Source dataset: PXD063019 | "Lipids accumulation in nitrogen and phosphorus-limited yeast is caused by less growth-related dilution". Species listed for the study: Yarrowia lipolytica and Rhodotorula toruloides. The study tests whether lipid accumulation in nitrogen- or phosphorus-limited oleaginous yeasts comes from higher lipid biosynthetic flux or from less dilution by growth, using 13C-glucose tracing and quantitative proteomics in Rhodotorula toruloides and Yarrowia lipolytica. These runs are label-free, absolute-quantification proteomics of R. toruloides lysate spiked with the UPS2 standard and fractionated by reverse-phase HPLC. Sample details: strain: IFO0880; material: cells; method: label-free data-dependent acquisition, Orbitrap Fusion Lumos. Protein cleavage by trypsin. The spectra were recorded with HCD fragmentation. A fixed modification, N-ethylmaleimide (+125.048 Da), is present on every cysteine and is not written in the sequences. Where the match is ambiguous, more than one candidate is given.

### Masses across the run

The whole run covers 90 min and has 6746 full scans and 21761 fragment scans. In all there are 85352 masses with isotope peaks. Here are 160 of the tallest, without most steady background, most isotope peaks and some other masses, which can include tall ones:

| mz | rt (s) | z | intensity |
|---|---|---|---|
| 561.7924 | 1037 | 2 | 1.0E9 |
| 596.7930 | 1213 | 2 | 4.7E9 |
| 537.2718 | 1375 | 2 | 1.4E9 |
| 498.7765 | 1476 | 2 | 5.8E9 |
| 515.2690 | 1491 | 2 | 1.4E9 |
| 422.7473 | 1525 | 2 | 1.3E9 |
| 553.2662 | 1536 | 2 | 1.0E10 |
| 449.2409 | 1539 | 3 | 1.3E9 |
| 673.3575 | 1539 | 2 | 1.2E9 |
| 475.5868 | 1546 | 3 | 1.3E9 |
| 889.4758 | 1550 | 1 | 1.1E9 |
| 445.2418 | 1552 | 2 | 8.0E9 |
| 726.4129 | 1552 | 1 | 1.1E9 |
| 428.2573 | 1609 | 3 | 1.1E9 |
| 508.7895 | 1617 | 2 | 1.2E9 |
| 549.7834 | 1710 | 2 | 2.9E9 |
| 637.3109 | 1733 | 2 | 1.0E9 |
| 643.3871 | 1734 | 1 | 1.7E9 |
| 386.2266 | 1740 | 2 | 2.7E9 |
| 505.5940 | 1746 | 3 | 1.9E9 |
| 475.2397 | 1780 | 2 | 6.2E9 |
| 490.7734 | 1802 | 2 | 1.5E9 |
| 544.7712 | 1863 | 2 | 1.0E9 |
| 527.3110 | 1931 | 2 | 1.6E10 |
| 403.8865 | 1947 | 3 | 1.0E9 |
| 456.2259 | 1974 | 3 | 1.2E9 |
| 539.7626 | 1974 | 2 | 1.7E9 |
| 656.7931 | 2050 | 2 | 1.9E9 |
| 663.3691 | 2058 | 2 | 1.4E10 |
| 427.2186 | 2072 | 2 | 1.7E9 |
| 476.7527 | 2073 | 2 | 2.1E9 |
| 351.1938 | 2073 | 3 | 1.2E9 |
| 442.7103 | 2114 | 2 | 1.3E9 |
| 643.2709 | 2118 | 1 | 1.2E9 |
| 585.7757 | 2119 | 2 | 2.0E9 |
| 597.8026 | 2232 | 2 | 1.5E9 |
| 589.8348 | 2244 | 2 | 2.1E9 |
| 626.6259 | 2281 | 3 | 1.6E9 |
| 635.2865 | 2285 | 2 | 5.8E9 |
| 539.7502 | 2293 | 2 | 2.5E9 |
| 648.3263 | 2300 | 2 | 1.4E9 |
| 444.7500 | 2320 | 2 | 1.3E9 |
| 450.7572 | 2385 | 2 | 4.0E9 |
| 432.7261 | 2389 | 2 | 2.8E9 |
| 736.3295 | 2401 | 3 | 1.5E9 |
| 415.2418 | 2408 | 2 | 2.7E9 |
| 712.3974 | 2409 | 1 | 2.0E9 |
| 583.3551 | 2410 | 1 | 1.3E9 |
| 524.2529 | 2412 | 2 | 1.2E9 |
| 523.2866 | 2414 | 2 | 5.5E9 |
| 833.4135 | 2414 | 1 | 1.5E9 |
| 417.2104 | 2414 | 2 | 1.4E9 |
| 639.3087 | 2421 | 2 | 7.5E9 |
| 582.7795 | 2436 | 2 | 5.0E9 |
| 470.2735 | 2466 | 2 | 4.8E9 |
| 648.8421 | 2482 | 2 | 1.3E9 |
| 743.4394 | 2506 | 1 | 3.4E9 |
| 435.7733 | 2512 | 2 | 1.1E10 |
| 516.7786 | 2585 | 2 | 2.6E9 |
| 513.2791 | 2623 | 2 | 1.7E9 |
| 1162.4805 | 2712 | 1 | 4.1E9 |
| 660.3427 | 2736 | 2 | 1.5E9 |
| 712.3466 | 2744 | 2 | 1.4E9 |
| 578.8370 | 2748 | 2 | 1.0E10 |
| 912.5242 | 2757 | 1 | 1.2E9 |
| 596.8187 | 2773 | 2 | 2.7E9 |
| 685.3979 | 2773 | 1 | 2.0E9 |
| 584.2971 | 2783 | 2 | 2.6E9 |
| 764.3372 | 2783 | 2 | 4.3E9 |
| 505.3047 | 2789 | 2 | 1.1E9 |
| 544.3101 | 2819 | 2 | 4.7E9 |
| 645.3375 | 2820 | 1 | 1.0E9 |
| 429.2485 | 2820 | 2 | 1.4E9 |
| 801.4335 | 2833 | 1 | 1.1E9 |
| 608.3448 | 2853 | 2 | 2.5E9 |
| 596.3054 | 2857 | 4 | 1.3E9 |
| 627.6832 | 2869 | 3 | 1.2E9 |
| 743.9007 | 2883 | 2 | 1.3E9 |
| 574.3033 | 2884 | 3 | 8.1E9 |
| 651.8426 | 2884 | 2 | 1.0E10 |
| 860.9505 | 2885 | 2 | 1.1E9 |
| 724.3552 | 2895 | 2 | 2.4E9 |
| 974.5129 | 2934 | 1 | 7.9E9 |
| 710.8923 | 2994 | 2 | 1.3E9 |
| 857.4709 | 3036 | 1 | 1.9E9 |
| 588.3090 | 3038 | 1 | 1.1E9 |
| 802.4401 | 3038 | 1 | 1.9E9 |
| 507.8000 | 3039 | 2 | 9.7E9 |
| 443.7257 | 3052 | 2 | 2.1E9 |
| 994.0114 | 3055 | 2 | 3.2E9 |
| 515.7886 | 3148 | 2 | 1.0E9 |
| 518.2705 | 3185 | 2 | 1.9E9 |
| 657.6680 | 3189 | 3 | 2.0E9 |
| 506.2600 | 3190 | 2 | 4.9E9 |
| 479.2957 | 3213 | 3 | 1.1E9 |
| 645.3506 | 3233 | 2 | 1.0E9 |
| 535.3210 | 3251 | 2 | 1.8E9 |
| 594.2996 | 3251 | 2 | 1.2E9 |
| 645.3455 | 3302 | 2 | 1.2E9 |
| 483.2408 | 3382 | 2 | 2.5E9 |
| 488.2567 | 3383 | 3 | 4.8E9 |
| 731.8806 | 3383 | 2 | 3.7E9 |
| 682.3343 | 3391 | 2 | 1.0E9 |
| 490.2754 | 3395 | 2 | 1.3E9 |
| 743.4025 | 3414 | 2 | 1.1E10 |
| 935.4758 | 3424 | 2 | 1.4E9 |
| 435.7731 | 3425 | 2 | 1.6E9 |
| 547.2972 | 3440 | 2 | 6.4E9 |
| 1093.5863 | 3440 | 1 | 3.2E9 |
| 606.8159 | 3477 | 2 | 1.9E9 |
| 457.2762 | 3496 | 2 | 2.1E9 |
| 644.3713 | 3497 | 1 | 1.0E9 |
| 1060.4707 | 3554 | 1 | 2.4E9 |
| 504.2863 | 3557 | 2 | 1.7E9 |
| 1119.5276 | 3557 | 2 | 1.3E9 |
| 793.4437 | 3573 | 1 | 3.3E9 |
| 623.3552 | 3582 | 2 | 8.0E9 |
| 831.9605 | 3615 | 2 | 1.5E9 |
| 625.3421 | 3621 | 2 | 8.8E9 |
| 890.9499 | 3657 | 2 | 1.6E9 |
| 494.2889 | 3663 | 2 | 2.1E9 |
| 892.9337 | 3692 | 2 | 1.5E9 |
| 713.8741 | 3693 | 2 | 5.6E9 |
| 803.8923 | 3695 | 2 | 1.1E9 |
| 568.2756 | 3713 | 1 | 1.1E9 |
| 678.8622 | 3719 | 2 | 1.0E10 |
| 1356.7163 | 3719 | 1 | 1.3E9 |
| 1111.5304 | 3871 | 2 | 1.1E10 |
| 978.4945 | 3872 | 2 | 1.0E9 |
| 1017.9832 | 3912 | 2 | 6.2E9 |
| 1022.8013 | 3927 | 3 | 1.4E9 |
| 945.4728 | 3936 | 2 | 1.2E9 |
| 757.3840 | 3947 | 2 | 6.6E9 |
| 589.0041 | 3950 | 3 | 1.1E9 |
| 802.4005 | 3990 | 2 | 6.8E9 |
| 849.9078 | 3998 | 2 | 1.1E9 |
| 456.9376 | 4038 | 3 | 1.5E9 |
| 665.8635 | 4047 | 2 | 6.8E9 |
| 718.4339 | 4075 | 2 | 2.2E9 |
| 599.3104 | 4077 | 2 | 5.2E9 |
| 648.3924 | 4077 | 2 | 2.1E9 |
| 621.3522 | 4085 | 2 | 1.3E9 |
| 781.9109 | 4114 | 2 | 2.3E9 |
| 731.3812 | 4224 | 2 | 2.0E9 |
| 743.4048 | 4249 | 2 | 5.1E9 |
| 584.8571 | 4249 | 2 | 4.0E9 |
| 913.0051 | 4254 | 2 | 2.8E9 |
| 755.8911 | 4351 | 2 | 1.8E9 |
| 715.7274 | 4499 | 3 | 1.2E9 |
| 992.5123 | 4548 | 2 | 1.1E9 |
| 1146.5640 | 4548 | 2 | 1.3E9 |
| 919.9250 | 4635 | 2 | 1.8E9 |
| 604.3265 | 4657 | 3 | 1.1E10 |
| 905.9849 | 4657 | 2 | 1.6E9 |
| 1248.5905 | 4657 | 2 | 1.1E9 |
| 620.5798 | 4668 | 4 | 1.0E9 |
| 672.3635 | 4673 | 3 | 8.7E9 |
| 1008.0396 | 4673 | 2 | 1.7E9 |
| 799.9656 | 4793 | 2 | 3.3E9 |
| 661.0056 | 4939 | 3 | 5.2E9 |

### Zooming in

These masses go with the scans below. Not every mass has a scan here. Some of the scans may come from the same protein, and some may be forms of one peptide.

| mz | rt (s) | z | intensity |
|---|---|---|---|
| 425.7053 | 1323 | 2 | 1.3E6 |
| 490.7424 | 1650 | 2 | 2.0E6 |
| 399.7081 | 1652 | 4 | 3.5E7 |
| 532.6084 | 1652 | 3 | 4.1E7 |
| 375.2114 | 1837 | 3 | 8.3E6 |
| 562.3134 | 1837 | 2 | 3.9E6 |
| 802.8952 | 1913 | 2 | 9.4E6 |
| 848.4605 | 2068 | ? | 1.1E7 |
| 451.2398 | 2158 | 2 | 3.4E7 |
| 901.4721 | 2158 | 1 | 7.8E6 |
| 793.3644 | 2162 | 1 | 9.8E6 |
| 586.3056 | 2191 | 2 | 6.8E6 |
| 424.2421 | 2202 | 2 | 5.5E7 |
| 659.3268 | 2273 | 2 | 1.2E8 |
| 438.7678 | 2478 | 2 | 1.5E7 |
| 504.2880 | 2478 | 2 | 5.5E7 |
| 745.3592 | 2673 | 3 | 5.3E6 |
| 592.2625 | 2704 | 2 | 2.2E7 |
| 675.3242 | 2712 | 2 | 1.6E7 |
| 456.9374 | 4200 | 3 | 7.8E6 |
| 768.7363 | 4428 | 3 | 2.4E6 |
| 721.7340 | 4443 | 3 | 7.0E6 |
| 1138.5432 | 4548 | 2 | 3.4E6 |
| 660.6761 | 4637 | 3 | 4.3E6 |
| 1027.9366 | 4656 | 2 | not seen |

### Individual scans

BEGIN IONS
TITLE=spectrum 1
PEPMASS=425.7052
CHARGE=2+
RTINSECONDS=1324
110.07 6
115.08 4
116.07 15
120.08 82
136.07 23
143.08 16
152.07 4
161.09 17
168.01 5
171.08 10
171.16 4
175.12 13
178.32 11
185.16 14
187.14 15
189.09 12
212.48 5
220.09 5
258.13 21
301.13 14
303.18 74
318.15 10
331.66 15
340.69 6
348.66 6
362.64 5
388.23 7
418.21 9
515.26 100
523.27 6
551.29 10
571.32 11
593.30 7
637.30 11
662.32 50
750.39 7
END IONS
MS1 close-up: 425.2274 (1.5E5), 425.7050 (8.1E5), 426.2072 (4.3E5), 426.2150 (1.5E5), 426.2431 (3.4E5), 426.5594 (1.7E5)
Peak annotations:
120.08 immonium F
161.09 a2+
171.08 b2-H2O+
175.12 y1+
189.09 b2+
258.13 y4++
303.18 y2+
318.15 b3-H2O+
331.66 y5++
418.21 y3+
515.26 y4+
662.32 y5+
Peptide candidates:
* STFPDQR	confident, 99%

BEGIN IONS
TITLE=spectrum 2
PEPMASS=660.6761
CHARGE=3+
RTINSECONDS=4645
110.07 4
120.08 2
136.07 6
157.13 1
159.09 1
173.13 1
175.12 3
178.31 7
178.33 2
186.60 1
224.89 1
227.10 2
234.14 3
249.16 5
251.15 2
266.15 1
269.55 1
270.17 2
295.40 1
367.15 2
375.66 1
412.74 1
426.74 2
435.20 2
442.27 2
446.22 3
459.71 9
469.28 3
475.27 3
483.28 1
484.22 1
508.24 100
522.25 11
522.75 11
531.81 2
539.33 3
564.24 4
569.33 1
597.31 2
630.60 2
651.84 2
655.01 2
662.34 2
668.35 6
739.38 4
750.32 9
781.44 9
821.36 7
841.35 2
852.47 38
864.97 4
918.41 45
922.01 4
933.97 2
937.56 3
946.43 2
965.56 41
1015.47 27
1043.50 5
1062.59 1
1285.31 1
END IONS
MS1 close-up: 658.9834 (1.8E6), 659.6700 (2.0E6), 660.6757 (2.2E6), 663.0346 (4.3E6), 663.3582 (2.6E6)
Peak annotations:
110.07 immonium H
120.08 immonium F
157.13 a2+
159.09 immonium W
175.12 y1+
266.15 int PPA
367.15 y5-NH3++
375.66 y5++
426.74 b8++
435.20 y3+
459.71 y7++
483.28 b9++
484.22 int PAWE
508.24 y8++
531.81 b10++
564.24 y4+
597.31 b5+
655.01 precursor-NH3+++
668.35 b6+
750.32 y5+
781.44 b7+
821.36 y6+
852.47 b8+
918.41 y7+
933.97 y16++
937.56 a9+
965.56 b9+
1015.47 y8+
Peptide candidates:
* LAQFHALALPPAWEMER	confident, 99%

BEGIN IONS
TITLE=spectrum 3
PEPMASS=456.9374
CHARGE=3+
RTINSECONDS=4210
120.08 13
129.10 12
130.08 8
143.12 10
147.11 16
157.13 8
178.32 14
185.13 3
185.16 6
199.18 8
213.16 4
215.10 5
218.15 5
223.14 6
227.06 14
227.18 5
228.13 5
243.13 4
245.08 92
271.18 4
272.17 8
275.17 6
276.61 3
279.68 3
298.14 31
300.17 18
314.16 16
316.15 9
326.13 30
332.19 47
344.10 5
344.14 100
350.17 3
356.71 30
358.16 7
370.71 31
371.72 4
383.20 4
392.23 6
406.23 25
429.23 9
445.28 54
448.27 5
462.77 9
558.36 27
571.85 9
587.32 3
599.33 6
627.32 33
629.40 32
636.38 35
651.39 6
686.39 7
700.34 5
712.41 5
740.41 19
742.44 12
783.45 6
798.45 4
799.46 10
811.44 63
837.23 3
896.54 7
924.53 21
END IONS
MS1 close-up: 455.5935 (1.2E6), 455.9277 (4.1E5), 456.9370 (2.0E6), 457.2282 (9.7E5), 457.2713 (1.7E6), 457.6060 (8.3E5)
Peak annotations: no ion series assigned
Peptide candidates: unassigned

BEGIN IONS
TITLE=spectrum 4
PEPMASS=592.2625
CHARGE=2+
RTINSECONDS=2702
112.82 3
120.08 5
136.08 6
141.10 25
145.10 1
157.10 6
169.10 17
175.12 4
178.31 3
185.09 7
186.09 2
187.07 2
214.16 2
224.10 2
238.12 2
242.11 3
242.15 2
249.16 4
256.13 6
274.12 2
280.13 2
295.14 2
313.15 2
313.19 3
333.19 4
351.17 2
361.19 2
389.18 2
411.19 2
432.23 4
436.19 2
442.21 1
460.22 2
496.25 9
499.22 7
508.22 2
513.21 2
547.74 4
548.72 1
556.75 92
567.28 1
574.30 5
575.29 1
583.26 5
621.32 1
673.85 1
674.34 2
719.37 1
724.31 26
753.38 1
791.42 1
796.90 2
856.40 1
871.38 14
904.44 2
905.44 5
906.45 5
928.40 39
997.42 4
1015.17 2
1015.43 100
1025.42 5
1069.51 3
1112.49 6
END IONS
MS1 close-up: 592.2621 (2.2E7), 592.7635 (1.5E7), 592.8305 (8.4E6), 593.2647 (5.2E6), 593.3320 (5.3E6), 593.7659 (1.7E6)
Peak annotations:
120.08 immonium F
136.08 immonium Y
141.10 a2+
157.10 int PS-CO
169.10 b2+
175.12 y1+
185.09 int PS
224.10 int PSG-H2O
238.12 b3-H2O+
242.11 int PSG
256.13 b3+
295.14 b4-H2O+
313.15 b4+
333.19 y3+
389.18 int PSGF
432.23 a5+
436.19 y6++
442.21 b5-H2O+
460.22 b5+
496.25 y4+
499.22 y8-H2O++
508.22 y8++
547.74 y9-H2O++
556.75 y9++
583.26 precursor-H2O++
724.31 y5+
871.38 y6+
928.40 y7+
997.42 y8-H2O+
1015.43 y8+
1112.49 y9+
Peptide candidates:
* APSGFCYSAR	confident, 99%

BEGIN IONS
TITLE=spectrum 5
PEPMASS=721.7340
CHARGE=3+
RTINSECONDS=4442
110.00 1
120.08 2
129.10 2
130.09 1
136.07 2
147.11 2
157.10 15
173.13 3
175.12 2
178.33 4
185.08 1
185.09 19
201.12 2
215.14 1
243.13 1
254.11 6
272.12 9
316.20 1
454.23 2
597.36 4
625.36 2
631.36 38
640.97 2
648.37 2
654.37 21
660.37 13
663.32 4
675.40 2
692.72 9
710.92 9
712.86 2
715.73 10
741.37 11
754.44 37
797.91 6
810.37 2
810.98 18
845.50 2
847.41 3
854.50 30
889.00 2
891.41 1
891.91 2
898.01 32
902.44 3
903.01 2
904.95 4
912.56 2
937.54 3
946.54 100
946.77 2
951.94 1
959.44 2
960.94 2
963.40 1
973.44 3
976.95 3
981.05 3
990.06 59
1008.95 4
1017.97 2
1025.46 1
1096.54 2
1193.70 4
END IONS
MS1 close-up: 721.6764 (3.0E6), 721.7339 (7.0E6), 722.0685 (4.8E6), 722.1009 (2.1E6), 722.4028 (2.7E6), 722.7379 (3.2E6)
Peak annotations:
120.08 immonium F
157.10 a2+
173.13 int SI-CO
175.12 y1+
185.09 b2+
201.12 int SI
254.11 b3-H2O+
272.12 b3+
316.20 y5++
597.36 y11++
631.36 y18+++
660.37 y19+++
675.40 y12++
692.72 y20+++
710.92 y13++
715.73 precursor-H2O+++
754.44 y14++
810.98 y15++
854.50 y16++
889.00 y17-H2O++
898.01 y17++
912.56 y8+
937.54 y18-H2O++
946.54 y18++
981.05 y19-H2O++
990.06 y19++
1193.70 y11+
Peptide candidates:
* SPSPSSISARPPSPALPFLVR	confident, 99%

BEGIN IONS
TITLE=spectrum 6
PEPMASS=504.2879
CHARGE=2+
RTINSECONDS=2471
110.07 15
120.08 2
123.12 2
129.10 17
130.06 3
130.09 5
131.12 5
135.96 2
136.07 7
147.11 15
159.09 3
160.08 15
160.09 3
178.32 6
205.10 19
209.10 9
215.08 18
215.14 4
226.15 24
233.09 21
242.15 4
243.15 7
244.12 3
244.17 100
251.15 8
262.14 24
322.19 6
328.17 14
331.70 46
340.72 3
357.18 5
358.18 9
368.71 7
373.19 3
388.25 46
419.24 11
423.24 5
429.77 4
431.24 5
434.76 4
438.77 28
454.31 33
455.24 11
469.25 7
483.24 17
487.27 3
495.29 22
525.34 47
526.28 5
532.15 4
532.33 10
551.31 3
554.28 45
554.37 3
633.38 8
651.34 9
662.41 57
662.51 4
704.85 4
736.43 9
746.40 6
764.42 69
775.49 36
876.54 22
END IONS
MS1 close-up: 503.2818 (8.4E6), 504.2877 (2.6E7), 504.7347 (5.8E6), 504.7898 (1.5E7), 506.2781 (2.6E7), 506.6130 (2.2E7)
Peak annotations:
110.07 immonium H
130.09 y1-NH3+
147.11 y1+
205.10 a2+
209.10 int HA
215.08 b2-H2O+
215.14 int TL
226.15 y2-H2O+
233.09 b2+
244.17 y2+
322.19 int LHA
328.17 b3-H2O+
331.70 y6++
388.25 y7++
419.24 int LHAP
423.24 int TLHA
429.77 y8-H2O++
431.24 b8++
438.77 y8++
454.31 y4+
455.24 a4+
483.24 b4+
495.29 precursor-H2O++
525.34 y5+
554.28 b5+
651.34 b6+
662.41 y6+
746.40 b7-H2O+
764.42 b7+
775.49 y7+
876.54 y8+
Peptide candidates:
* MTLHAPLPK	confident, 99%

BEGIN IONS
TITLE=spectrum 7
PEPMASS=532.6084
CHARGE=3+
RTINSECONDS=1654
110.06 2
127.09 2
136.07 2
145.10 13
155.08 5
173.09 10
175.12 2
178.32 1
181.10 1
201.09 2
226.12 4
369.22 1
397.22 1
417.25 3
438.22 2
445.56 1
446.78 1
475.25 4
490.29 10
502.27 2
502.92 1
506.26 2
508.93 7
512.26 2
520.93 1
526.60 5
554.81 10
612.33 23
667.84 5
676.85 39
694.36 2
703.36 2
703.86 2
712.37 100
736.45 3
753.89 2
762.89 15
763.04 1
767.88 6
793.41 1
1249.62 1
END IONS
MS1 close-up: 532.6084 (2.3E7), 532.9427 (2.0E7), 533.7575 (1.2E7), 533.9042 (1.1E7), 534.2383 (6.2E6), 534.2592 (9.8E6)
Peak annotations:
145.10 a2+
155.08 b2-H2O+
173.09 b2+
175.12 y1+
201.09 int AE
226.12 b3-H2O+
446.78 y7++
475.25 y12+++
490.29 y8++
508.93 y13+++
526.60 precursor-H2O+++
554.81 y9++
612.33 y10++
667.84 y11-H2O++
676.85 y11++
703.36 y12-H2O++
703.86 y12-NH3++
712.37 y12++
736.45 y6+
753.89 y13-H2O++
762.89 y13++
Peptide candidates:
* ATAEDESRPTHLLR	confident, 99%

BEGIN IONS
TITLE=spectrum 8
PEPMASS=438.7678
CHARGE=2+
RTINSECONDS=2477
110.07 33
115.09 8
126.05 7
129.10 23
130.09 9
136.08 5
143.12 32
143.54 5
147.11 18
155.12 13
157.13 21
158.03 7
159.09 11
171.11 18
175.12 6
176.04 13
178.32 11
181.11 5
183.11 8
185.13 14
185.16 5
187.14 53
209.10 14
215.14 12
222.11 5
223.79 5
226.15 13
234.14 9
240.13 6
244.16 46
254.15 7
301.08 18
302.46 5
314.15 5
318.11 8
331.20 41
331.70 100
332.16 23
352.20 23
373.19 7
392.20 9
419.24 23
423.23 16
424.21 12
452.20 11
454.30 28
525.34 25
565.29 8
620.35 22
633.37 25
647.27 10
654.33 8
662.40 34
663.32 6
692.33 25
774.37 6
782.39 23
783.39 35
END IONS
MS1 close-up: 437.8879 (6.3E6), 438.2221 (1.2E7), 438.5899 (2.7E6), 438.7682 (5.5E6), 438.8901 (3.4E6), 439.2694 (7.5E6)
Relative to scan 6, the neutral mass is about 131.04 Da lighter. The two peak together, so the shorter may have broken off the longer in the ion source. The peaks in common include scan 6's y1+, y2+, y4+, y5+, y6+ and y6++. Shifted by that mass: scan 6's b4+ to 352.20 (b3+ here), b5+ to 423.23 (b4+ here), b7+ to 633.37 (b6+ here).
Peak annotations:
110.07 immonium H
129.10 y1-H2O+
130.09 y1-NH3+
147.11 y1+
181.11 int HA-CO
187.14 a2+
209.10 int HA
215.14 b2+
226.15 y2-H2O+
244.16 y2+
331.70 y6++
352.20 b3+
419.24 int LHAP
423.23 b4+
454.30 y4+
525.34 y5+
633.37 b6+
662.40 y6+
Peptide candidates:
* TLHAPLPK	confident, 98%

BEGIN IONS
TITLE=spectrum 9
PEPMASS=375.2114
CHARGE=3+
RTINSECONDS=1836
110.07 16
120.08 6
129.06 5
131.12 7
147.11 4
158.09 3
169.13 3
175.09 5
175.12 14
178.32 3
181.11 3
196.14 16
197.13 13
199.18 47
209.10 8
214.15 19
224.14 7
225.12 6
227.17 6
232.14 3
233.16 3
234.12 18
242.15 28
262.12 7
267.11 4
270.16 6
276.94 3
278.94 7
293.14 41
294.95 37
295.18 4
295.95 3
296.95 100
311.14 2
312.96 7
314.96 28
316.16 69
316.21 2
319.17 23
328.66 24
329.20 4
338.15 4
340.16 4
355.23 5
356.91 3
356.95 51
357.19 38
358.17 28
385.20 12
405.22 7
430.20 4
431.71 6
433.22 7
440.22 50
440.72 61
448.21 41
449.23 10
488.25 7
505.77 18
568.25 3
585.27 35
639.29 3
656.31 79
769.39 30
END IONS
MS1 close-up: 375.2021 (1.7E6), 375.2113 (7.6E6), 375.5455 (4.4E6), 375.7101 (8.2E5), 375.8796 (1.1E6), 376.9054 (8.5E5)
Peak annotations:
110.07 immonium H
158.09 y1-NH3+
175.12 y1+
181.11 int AH-CO
199.18 a2+
209.10 int AH
214.15 int LQ-CO
227.17 b2+
232.14 y2+
242.15 int LQ
267.11 int HE
293.14 y5++
319.17 y3+
328.66 y6++
338.15 int AHE
355.23 b3+
385.20 y7++
430.20 y4-H2O+
440.22 y8-H2O++
440.72 y8-NH3++
448.21 y4+
449.23 y8++
505.77 y9++
568.25 y5-NH3+
585.27 y5+
639.29 y6-NH3+
656.31 y6+
769.39 y7+
Peptide candidates:
* LLQIAHESGR	confident, 99%

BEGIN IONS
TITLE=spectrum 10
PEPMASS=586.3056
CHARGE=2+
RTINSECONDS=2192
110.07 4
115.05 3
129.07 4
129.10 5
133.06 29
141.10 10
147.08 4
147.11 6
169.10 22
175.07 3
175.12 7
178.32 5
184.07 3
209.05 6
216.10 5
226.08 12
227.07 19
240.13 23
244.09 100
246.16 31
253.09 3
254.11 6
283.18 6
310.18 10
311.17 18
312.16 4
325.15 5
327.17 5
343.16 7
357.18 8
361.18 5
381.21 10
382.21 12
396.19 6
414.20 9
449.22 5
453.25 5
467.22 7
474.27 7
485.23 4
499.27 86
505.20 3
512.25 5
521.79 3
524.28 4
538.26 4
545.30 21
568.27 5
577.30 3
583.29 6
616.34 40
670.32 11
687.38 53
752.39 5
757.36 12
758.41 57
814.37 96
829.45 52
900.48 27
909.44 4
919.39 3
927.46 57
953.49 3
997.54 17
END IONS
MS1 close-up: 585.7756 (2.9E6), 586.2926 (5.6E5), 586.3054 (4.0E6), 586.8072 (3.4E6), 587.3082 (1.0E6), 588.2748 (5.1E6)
Peak annotations:
141.10 int PA-CO
147.08 a2+
169.10 int PA
175.07 b2+
175.12 y1+
240.13 int PAA
246.16 y2+
254.11 b3-H2O+
311.17 int PAAA
325.15 b4-H2O+
327.17 int SPAA
343.16 b4+
361.18 y3+
382.21 int PAAAA
396.19 b5-H2O+
414.20 b5+
453.25 int PAAAAA
467.22 b6-H2O+
474.27 y4+
485.23 b6+
499.27 y11++
538.26 b7-H2O+
545.30 y5+
577.30 precursor-H2O++
616.34 y6+
687.38 y7+
758.41 y8+
829.45 y9+
900.48 y10+
997.54 y11+
Peptide candidates:
* SSPAAAAAAIDAR	confident, 99%
Likely interfering peptide: DQIGSSAMAYK [z=2] - y1+ 147.11, b2+ 244.09, y2+ 310.18, b3+ 357.18, y3+ 381.21, y5+ 583.29, y6+ 670.32, y7+ 757.36, y8+ 814.37, y9+ 927.46

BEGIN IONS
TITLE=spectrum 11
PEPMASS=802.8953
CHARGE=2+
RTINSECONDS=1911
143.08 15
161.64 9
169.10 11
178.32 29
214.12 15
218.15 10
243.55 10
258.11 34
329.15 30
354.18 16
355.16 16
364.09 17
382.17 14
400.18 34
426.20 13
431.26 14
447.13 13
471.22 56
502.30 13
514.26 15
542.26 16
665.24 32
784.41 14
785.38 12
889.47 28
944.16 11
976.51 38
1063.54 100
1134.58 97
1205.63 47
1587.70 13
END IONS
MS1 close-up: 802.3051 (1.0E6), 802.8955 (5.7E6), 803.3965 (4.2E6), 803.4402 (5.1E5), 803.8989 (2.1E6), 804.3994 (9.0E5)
Peak annotations:
143.08 b2+
214.12 b3+
218.15 y2+
258.11 int AAD
329.15 b4+
382.17 b5-H2O+
400.18 b5+
431.26 y5+
471.22 b6+
502.30 y6+
514.26 a7+
542.26 b7+
889.47 y11+
976.51 y12+
1063.54 y13+
1134.58 y14+
1205.63 y15+
Peptide candidates:
* AAADAAASSSSAAAAAAAAK	confident, 99%

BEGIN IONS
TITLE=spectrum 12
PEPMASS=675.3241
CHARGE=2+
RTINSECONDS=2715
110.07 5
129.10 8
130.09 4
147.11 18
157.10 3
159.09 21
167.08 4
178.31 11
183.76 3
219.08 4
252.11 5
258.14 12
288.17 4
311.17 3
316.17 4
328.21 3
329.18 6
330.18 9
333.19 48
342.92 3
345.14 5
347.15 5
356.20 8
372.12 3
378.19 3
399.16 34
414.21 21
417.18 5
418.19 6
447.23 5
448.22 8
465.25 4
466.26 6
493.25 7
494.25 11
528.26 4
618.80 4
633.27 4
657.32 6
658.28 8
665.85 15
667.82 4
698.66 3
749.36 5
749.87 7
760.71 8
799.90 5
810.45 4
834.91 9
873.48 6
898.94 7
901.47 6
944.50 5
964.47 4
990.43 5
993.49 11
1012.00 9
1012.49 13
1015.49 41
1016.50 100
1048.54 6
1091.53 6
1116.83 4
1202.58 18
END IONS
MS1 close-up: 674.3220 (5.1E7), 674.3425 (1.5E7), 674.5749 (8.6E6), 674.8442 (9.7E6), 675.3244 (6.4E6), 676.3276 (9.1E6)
Peak annotations: no ion series assigned
Peptide candidates: no reliable match

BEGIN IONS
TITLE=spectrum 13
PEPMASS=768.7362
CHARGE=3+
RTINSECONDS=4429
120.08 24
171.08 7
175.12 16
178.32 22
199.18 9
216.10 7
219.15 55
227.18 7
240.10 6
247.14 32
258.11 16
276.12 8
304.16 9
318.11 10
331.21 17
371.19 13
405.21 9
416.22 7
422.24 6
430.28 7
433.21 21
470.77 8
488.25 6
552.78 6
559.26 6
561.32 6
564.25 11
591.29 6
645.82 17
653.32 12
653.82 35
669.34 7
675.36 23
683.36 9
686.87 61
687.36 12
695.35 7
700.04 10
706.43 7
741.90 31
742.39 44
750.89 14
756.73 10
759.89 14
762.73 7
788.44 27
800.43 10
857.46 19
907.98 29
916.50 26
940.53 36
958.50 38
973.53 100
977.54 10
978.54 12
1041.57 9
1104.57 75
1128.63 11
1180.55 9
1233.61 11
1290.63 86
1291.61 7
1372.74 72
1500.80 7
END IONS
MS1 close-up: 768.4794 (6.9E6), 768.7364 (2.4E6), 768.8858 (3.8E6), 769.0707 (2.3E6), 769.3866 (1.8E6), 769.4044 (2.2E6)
Peak annotations:
120.08 immonium F
171.08 b2-H2O+
175.12 y1+
258.11 b3-H2O+
276.12 b3+
371.19 b4-H2O+
416.22 int TTNV
422.24 y7++
470.77 y8++
591.29 b6+
686.87 y12++
706.43 y6+
741.90 y13-H2O++
742.39 y13-NH3++
750.89 y13++
762.73 precursor-H2O+++
800.43 y14++
857.46 y15++
907.98 y16++
940.53 y8+
958.50 y17++
1041.57 y9+
1128.63 y10+
1372.74 y12+
1500.80 y13+
Peptide candidates:
* TSSLTTNVQPFSTPHSFALLR	confident, 99%
Likely interfering peptide: FVGEMGGALNMVGVR [z=2] - b2+ 247.14, b3+ 304.16, y3+ 331.21, y4+ 430.28, b4+ 433.21, y5+ 561.32, b5+ 564.25, y6+ 675.36, y7+ 788.44, y9+ 916.50, y10+ 973.53, y11+ 1104.57, y12+ 1233.61, y13+ 1290.63

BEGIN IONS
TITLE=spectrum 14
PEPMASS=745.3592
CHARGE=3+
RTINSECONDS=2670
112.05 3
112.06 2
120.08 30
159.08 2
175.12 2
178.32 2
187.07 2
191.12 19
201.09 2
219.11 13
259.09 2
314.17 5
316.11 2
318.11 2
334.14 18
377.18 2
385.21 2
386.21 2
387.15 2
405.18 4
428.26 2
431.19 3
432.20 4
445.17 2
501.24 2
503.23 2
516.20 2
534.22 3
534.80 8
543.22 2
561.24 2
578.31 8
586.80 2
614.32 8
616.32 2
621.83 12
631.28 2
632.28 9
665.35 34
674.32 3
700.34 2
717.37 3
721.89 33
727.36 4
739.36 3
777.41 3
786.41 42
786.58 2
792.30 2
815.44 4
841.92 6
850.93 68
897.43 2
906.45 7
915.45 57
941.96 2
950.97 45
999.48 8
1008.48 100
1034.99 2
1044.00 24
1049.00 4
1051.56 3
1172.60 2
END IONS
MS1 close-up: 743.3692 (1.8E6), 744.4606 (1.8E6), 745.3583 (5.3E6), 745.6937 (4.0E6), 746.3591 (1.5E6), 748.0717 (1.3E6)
Peak annotations:
120.08 immonium F
159.08 int SA
175.12 y1+
187.07 int AD
191.12 a2+
201.09 int AE
219.11 b2+
259.09 int EE
316.11 int DAE
334.14 b3+
377.18 a4+
387.15 int ADAE
405.18 b4+
534.22 b5+
534.80 y10++
578.31 y11++
614.32 y6-NH3+
621.83 y12++
665.35 y13++
721.89 y14++
739.36 precursor-H2O+++
777.41 y15-H2O++
786.41 y15++
792.30 b7+
815.44 y8+
841.92 y16-H2O++
850.93 y16++
906.45 y17-H2O++
915.45 y17++
941.96 y18-H2O++
950.97 y18++
999.48 y19-H2O++
1008.48 y19++
1034.99 y20-H2O++
1044.00 y20++
1051.56 y10-NH3+
Peptide candidates:
* FADAEEELSSSPRPSAAVNTR	confident, 99%

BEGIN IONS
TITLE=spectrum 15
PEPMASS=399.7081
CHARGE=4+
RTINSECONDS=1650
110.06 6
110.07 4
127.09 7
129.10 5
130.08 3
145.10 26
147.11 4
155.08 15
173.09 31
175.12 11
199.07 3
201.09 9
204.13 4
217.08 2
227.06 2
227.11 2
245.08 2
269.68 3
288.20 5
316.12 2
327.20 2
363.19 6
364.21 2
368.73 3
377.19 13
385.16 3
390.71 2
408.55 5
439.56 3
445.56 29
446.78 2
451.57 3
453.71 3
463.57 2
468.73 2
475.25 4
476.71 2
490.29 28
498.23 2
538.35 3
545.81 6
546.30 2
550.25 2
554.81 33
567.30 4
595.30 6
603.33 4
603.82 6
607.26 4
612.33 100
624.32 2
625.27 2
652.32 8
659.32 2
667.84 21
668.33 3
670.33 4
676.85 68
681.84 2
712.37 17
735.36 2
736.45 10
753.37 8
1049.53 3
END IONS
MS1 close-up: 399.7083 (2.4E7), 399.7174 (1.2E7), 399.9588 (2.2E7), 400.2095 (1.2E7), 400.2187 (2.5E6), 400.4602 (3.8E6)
Same neutral mass as scan 7, in a different charge state and at about the same time. Shared peaks include scan 7's y6+, y7++, y8++, y9++, y10++, y11++, y12++ and y12+++.
Peak annotations:
110.07 immonium H
145.10 a2+
155.08 b2-H2O+
173.09 b2+
175.12 y1+
199.07 int ES-H2O
201.09 int AE
217.08 int ES
227.06 int ED-H2O
245.08 int ED
269.68 y4++
288.20 y2+
316.12 int AED
327.20 y8+++
368.73 y6++
408.55 y10+++
446.78 y7++
451.57 y11+++
475.25 y12+++
490.29 y8++
538.35 y4+
545.81 y9-H2O++
546.30 y9-NH3++
554.81 y9++
603.33 y10-H2O++
603.82 y10-NH3++
612.33 y10++
667.84 y11-H2O++
668.33 y11-NH3++
676.85 y11++
712.37 y12++
736.45 y6+
Peptide candidates:
* ATAEDESRPTHLLR	confident, 99%

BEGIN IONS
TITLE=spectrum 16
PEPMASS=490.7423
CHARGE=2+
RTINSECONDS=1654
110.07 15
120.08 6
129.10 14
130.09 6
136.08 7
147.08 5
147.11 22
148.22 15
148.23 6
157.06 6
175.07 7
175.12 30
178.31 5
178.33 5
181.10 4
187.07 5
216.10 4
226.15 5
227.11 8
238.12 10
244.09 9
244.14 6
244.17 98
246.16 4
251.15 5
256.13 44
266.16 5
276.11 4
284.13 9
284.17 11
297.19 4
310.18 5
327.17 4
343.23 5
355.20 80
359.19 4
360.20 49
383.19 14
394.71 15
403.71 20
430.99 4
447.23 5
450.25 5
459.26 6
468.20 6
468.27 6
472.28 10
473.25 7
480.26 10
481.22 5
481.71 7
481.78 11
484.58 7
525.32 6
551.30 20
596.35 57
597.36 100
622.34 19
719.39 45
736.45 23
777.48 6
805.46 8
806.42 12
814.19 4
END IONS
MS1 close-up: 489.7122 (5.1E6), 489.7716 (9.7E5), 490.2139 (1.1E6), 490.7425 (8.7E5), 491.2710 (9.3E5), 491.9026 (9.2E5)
Peak annotations:
120.08 immonium F
147.08 a2+
157.06 b2-H2O+
175.07 b2+
175.12 y1+
238.12 int SPA-H2O
244.09 b3-H2O+
246.16 y2+
256.13 int SPA
327.17 int SPAA
360.20 y7++
394.71 y8-H2O++
403.71 y8++
447.23 y9++
480.26 y4+
551.30 y5+
622.34 y6+
719.39 y7+
806.42 y8+
Peptide candidates:
* SSSPAASFAR	confident, 99%

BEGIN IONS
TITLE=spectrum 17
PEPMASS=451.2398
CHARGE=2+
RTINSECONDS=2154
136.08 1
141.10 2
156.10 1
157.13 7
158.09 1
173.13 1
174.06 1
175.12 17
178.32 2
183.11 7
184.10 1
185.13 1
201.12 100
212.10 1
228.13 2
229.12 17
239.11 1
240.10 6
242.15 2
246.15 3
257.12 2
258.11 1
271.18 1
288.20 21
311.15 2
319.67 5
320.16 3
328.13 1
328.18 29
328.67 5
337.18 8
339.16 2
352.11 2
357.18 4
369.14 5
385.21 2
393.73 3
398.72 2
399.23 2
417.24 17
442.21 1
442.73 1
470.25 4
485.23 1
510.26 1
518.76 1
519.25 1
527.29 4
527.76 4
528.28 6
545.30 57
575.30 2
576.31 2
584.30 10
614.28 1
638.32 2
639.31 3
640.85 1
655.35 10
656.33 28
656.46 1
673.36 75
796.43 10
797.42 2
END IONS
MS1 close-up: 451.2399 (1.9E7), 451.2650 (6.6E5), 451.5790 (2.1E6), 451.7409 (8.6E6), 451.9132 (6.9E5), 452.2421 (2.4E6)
Peak annotations:
158.09 y1-NH3+
175.12 y1+
201.12 a2+
229.12 b2+
240.10 int QE-H2O
242.15 int LQ
257.12 int QQ
258.11 int QE
271.18 y2-NH3+
288.20 y2+
328.18 y5-H2O++
328.67 y5-NH3++
337.18 y5++
339.16 b3-H2O+
357.18 b3+
385.21 y6-NH3++
393.73 y6++
399.23 y3-H2O+
417.24 y3+
442.73 precursor-NH3++
485.23 b4+
527.29 y4-H2O+
528.28 y4-NH3+
545.30 y4+
614.28 b5+
655.35 y5-H2O+
656.33 y5-NH3+
673.36 y5+
Peptide candidates:
* DLQQELR	probable, 95%

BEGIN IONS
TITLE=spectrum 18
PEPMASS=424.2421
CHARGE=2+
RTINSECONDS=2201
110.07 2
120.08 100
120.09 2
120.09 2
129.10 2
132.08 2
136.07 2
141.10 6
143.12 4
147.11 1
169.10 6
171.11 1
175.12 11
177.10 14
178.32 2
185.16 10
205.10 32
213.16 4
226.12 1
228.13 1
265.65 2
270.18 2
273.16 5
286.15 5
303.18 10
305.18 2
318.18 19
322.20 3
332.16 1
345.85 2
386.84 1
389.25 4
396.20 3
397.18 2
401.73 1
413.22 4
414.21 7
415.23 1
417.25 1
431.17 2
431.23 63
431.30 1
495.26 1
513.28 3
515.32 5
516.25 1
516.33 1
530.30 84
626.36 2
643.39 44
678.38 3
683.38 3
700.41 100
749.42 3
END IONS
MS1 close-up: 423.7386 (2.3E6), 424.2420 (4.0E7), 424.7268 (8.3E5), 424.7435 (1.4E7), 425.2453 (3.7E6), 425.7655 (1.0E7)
Peak annotations:
120.08 immonium F
143.12 int GL-CO
171.11 int GL
175.12 y1+
177.10 a2+
185.16 int LV-CO
205.10 b2+
213.16 int LV
228.13 int VQ
265.65 y4++
270.18 int GLV
286.15 y2-NH3+
303.18 y2+
318.18 b3+
322.20 y5++
389.25 a4+
413.22 y3-H2O+
414.21 y3-NH3+
415.23 precursor-H2O++
417.25 b4+
431.23 y3+
513.28 y4-NH3+
530.30 y4+
626.36 y5-NH3+
643.39 y5+
683.38 y6-NH3+
700.41 y6+
Peptide candidates:
* FGLVQQR	confident, 99%

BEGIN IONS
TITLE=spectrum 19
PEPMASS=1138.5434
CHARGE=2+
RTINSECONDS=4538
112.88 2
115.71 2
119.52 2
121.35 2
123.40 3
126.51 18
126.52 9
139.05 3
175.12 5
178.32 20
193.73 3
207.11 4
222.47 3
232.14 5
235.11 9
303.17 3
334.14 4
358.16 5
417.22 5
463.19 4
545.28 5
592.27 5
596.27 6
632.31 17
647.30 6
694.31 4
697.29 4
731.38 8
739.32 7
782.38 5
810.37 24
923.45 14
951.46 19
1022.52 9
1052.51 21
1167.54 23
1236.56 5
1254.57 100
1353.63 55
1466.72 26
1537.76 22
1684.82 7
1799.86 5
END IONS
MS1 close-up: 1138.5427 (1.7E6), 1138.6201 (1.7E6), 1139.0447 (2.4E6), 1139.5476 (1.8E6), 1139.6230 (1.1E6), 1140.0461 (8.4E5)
Peak annotations:
175.12 y1+
207.11 a2+
232.14 y2+
235.11 b2+
303.17 y3+
334.14 int DFA
358.16 int IED
417.22 y4+
545.28 y5+
592.27 b5+
632.31 y6+
731.38 y7+
739.32 b6+
810.37 b7+
923.45 b8+
951.46 y9+
1022.52 b9+
1052.51 y10+
1167.54 y11+
1236.56 y12-H2O+
1254.57 y12+
1353.63 y13+
1466.72 y14+
1537.76 y15+
1684.82 y16+
1799.86 y17+
Peptide candidates:
* AYIEDFALVSDTGYVSQNAGR	confident, 99%

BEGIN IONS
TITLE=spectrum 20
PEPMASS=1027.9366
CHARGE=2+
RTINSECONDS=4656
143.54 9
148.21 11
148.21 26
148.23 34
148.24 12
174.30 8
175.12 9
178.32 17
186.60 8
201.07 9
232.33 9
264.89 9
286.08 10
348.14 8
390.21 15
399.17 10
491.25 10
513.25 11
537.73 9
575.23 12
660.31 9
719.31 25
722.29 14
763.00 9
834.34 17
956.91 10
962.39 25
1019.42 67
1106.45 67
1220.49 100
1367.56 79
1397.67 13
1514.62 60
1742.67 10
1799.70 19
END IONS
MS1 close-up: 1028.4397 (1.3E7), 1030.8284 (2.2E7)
Peak annotations:
175.12 y1+
286.08 int GC
390.21 y4+
491.25 y5+
719.31 y6+
834.34 y7+
956.91 y16++
962.39 y8+
1019.42 y9+
1106.45 y10+
1220.49 y11+
1367.56 y12+
1514.62 y13+
1742.67 y14+
1799.70 y15+
Peptide candidates:
* AALGCFFNSGQDCTAGSR	confident, 99%

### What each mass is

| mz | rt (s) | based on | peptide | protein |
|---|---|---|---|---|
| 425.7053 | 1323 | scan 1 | STFPDQR | FGENESH: predicted gene_8.483 protein (A0A0K3CJD2) |
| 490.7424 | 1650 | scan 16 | SSSPAASFAR | BY PROTMAP: gi|472585758|gb|EMS23309.1| Ras-like guanine nucleotide exchange factor [Rhodosporidium toruloides NP11] gi|647400555|emb|CDR46122.1| RHTO0S12e00694g1_1 [Rhodosporidium toruloides] (A0A0K3CQ78) |
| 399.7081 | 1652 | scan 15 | ATAEDESRPTHLLR | histone deacetylase (A0A0K3CJC1) |
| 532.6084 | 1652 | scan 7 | ATAEDESRPTHLLR | histone deacetylase (A0A0K3CJC1) |
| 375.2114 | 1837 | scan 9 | LLQIAHESGR | FGENESH: predicted gene_8.483 protein (A0A0K3CJD2) |
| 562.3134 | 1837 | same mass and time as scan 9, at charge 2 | LLQIAHESGR | FGENESH: predicted gene_8.483 protein (A0A0K3CJD2) |
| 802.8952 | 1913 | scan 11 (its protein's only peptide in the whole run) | AAADAAASSSSAAAAAAAAK | BY PROTMAP: gi|472581616|gb|EMS19344.1| expansin family protein [Rhodosporidium toruloides NP11] gi|647403033|emb|CDR49207.1| RHTO0S24e00716g1_1 [Rhodosporidium toruloides] (A0A0K3CK29) (rests on one peptide) |
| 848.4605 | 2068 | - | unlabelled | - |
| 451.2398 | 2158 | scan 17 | DLQQELR | Uncharacterized protein (A0A2T0A0L4) |
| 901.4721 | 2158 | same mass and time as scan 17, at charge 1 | DLQQELR | Uncharacterized protein (A0A2T0A0L4) |
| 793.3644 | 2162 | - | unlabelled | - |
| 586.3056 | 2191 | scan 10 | SSPAAAAAAIDAR | BY PROTMAP: gi|472585758|gb|EMS23309.1| Ras-like guanine nucleotide exchange factor [Rhodosporidium toruloides NP11] gi|647400555|emb|CDR46122.1| RHTO0S12e00694g1_1 [Rhodosporidium toruloides] (A0A0K3CQ78) |
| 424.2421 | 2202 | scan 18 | FGLVQQR | histone deacetylase (A0A0K3CJC1) |
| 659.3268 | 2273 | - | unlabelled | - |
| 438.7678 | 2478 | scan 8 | TLHAPLPK | histone deacetylase (A0A0K3CJC1) |
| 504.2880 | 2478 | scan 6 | MTLHAPLPK | histone deacetylase (A0A0K3CJC1) |
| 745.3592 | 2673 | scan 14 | FADAEEELSSSPRPSAAVNTR | BY PROTMAP: gi|472585758|gb|EMS23309.1| Ras-like guanine nucleotide exchange factor [Rhodosporidium toruloides NP11] gi|647400555|emb|CDR46122.1| RHTO0S12e00694g1_1 [Rhodosporidium toruloides] (A0A0K3CQ78) |
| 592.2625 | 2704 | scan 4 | APSGFCYSAR | histone deacetylase (A0A0K3CJC1) |
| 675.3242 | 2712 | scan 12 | unlabelled | - |
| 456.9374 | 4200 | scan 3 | unlabelled | - |
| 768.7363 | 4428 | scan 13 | TSSLTTNVQPFSTPHSFALLR | BY PROTMAP: gi|472584402|gb|EMS21996.1| DNA/RNA helicase, DEAD/DEAH box type [Rhodosporidium toruloides NP11] gi|647395260|emb|CDR36546.1| RHTO0S02e03576g1_1 [Rhodosporidium toruloides] (A0A0K3CJH8) |
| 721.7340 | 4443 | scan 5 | SPSPSSISARPPSPALPFLVR | BY PROTMAP: gi|472585758|gb|EMS23309.1| Ras-like guanine nucleotide exchange factor [Rhodosporidium toruloides NP11] gi|647400555|emb|CDR46122.1| RHTO0S12e00694g1_1 [Rhodosporidium toruloides] (A0A0K3CQ78) |
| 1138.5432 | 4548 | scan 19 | AYIEDFALVSDTGYVSQNAGR | BY PROTMAP: gi|472584402|gb|EMS21996.1| DNA/RNA helicase, DEAD/DEAH box type [Rhodosporidium toruloides NP11] gi|647395260|emb|CDR36546.1| RHTO0S02e03576g1_1 [Rhodosporidium toruloides] (A0A0K3CJH8) |
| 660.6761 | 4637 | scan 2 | LAQFHALALPPAWEMER | Uncharacterized protein (A0A2T0A0L4) |
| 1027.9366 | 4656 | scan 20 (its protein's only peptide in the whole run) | AALGCFFNSGQDCTAGSR | Aldehyde dehydrogenase, mitochondrial (A0A511KBM3) (rests on one peptide) |

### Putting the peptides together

- Scans 1 and 9: 2 peptides of FGENESH: predicted gene_8.483 protein (FGENESH: predicted gene_8.483, A0A0K3CJD2). These scans cover residues 593-602 and 676-682 of its 747 residues.
- Scans 2 and 17: 2 peptides of Uncharacterized protein (AAT19DRAFT_10426, A0A2T0A0L4). These scans cover residues 477-493 and 944-950 of its 950 residues.
- Scans 4, 6, 7, 8, 15 and 18: 5 peptides of histone deacetylase (FGENESH: predicted gene_8.468, A0A0K3CJC1). These scans cover residues 179-197, 732-738 and 798-811 of its 881 residues.
- Scans 5, 10, 14 and 16: 4 peptides of BY PROTMAP: gi|472585758|gb|EMS23309.1| Ras-like guanine nucleotide exchange factor [Rhodosporidium toruloides NP11] gi|647400555|emb|CDR46122.1| RHTO0S12e00694g1_1 [Rhodosporidium toruloides] (FGENESH: predicted gene_14.243, A0A0K3CQ78). These scans cover residues 4-24, 356-365, 575-595 and 610-622 of its 1369 residues.
- Scans 13 and 19: 2 peptides of BY PROTMAP: gi|472584402|gb|EMS21996.1| DNA/RNA helicase, DEAD/DEAH box type [Rhodosporidium toruloides NP11] gi|647395260|emb|CDR36546.1| RHTO0S02e03576g1_1 [Rhodosporidium toruloides] (FGENESH: predicted gene_8.401, A0A0K3CJH8). These scans cover residues 944-964 and 1385-1405 of its 1812 residues.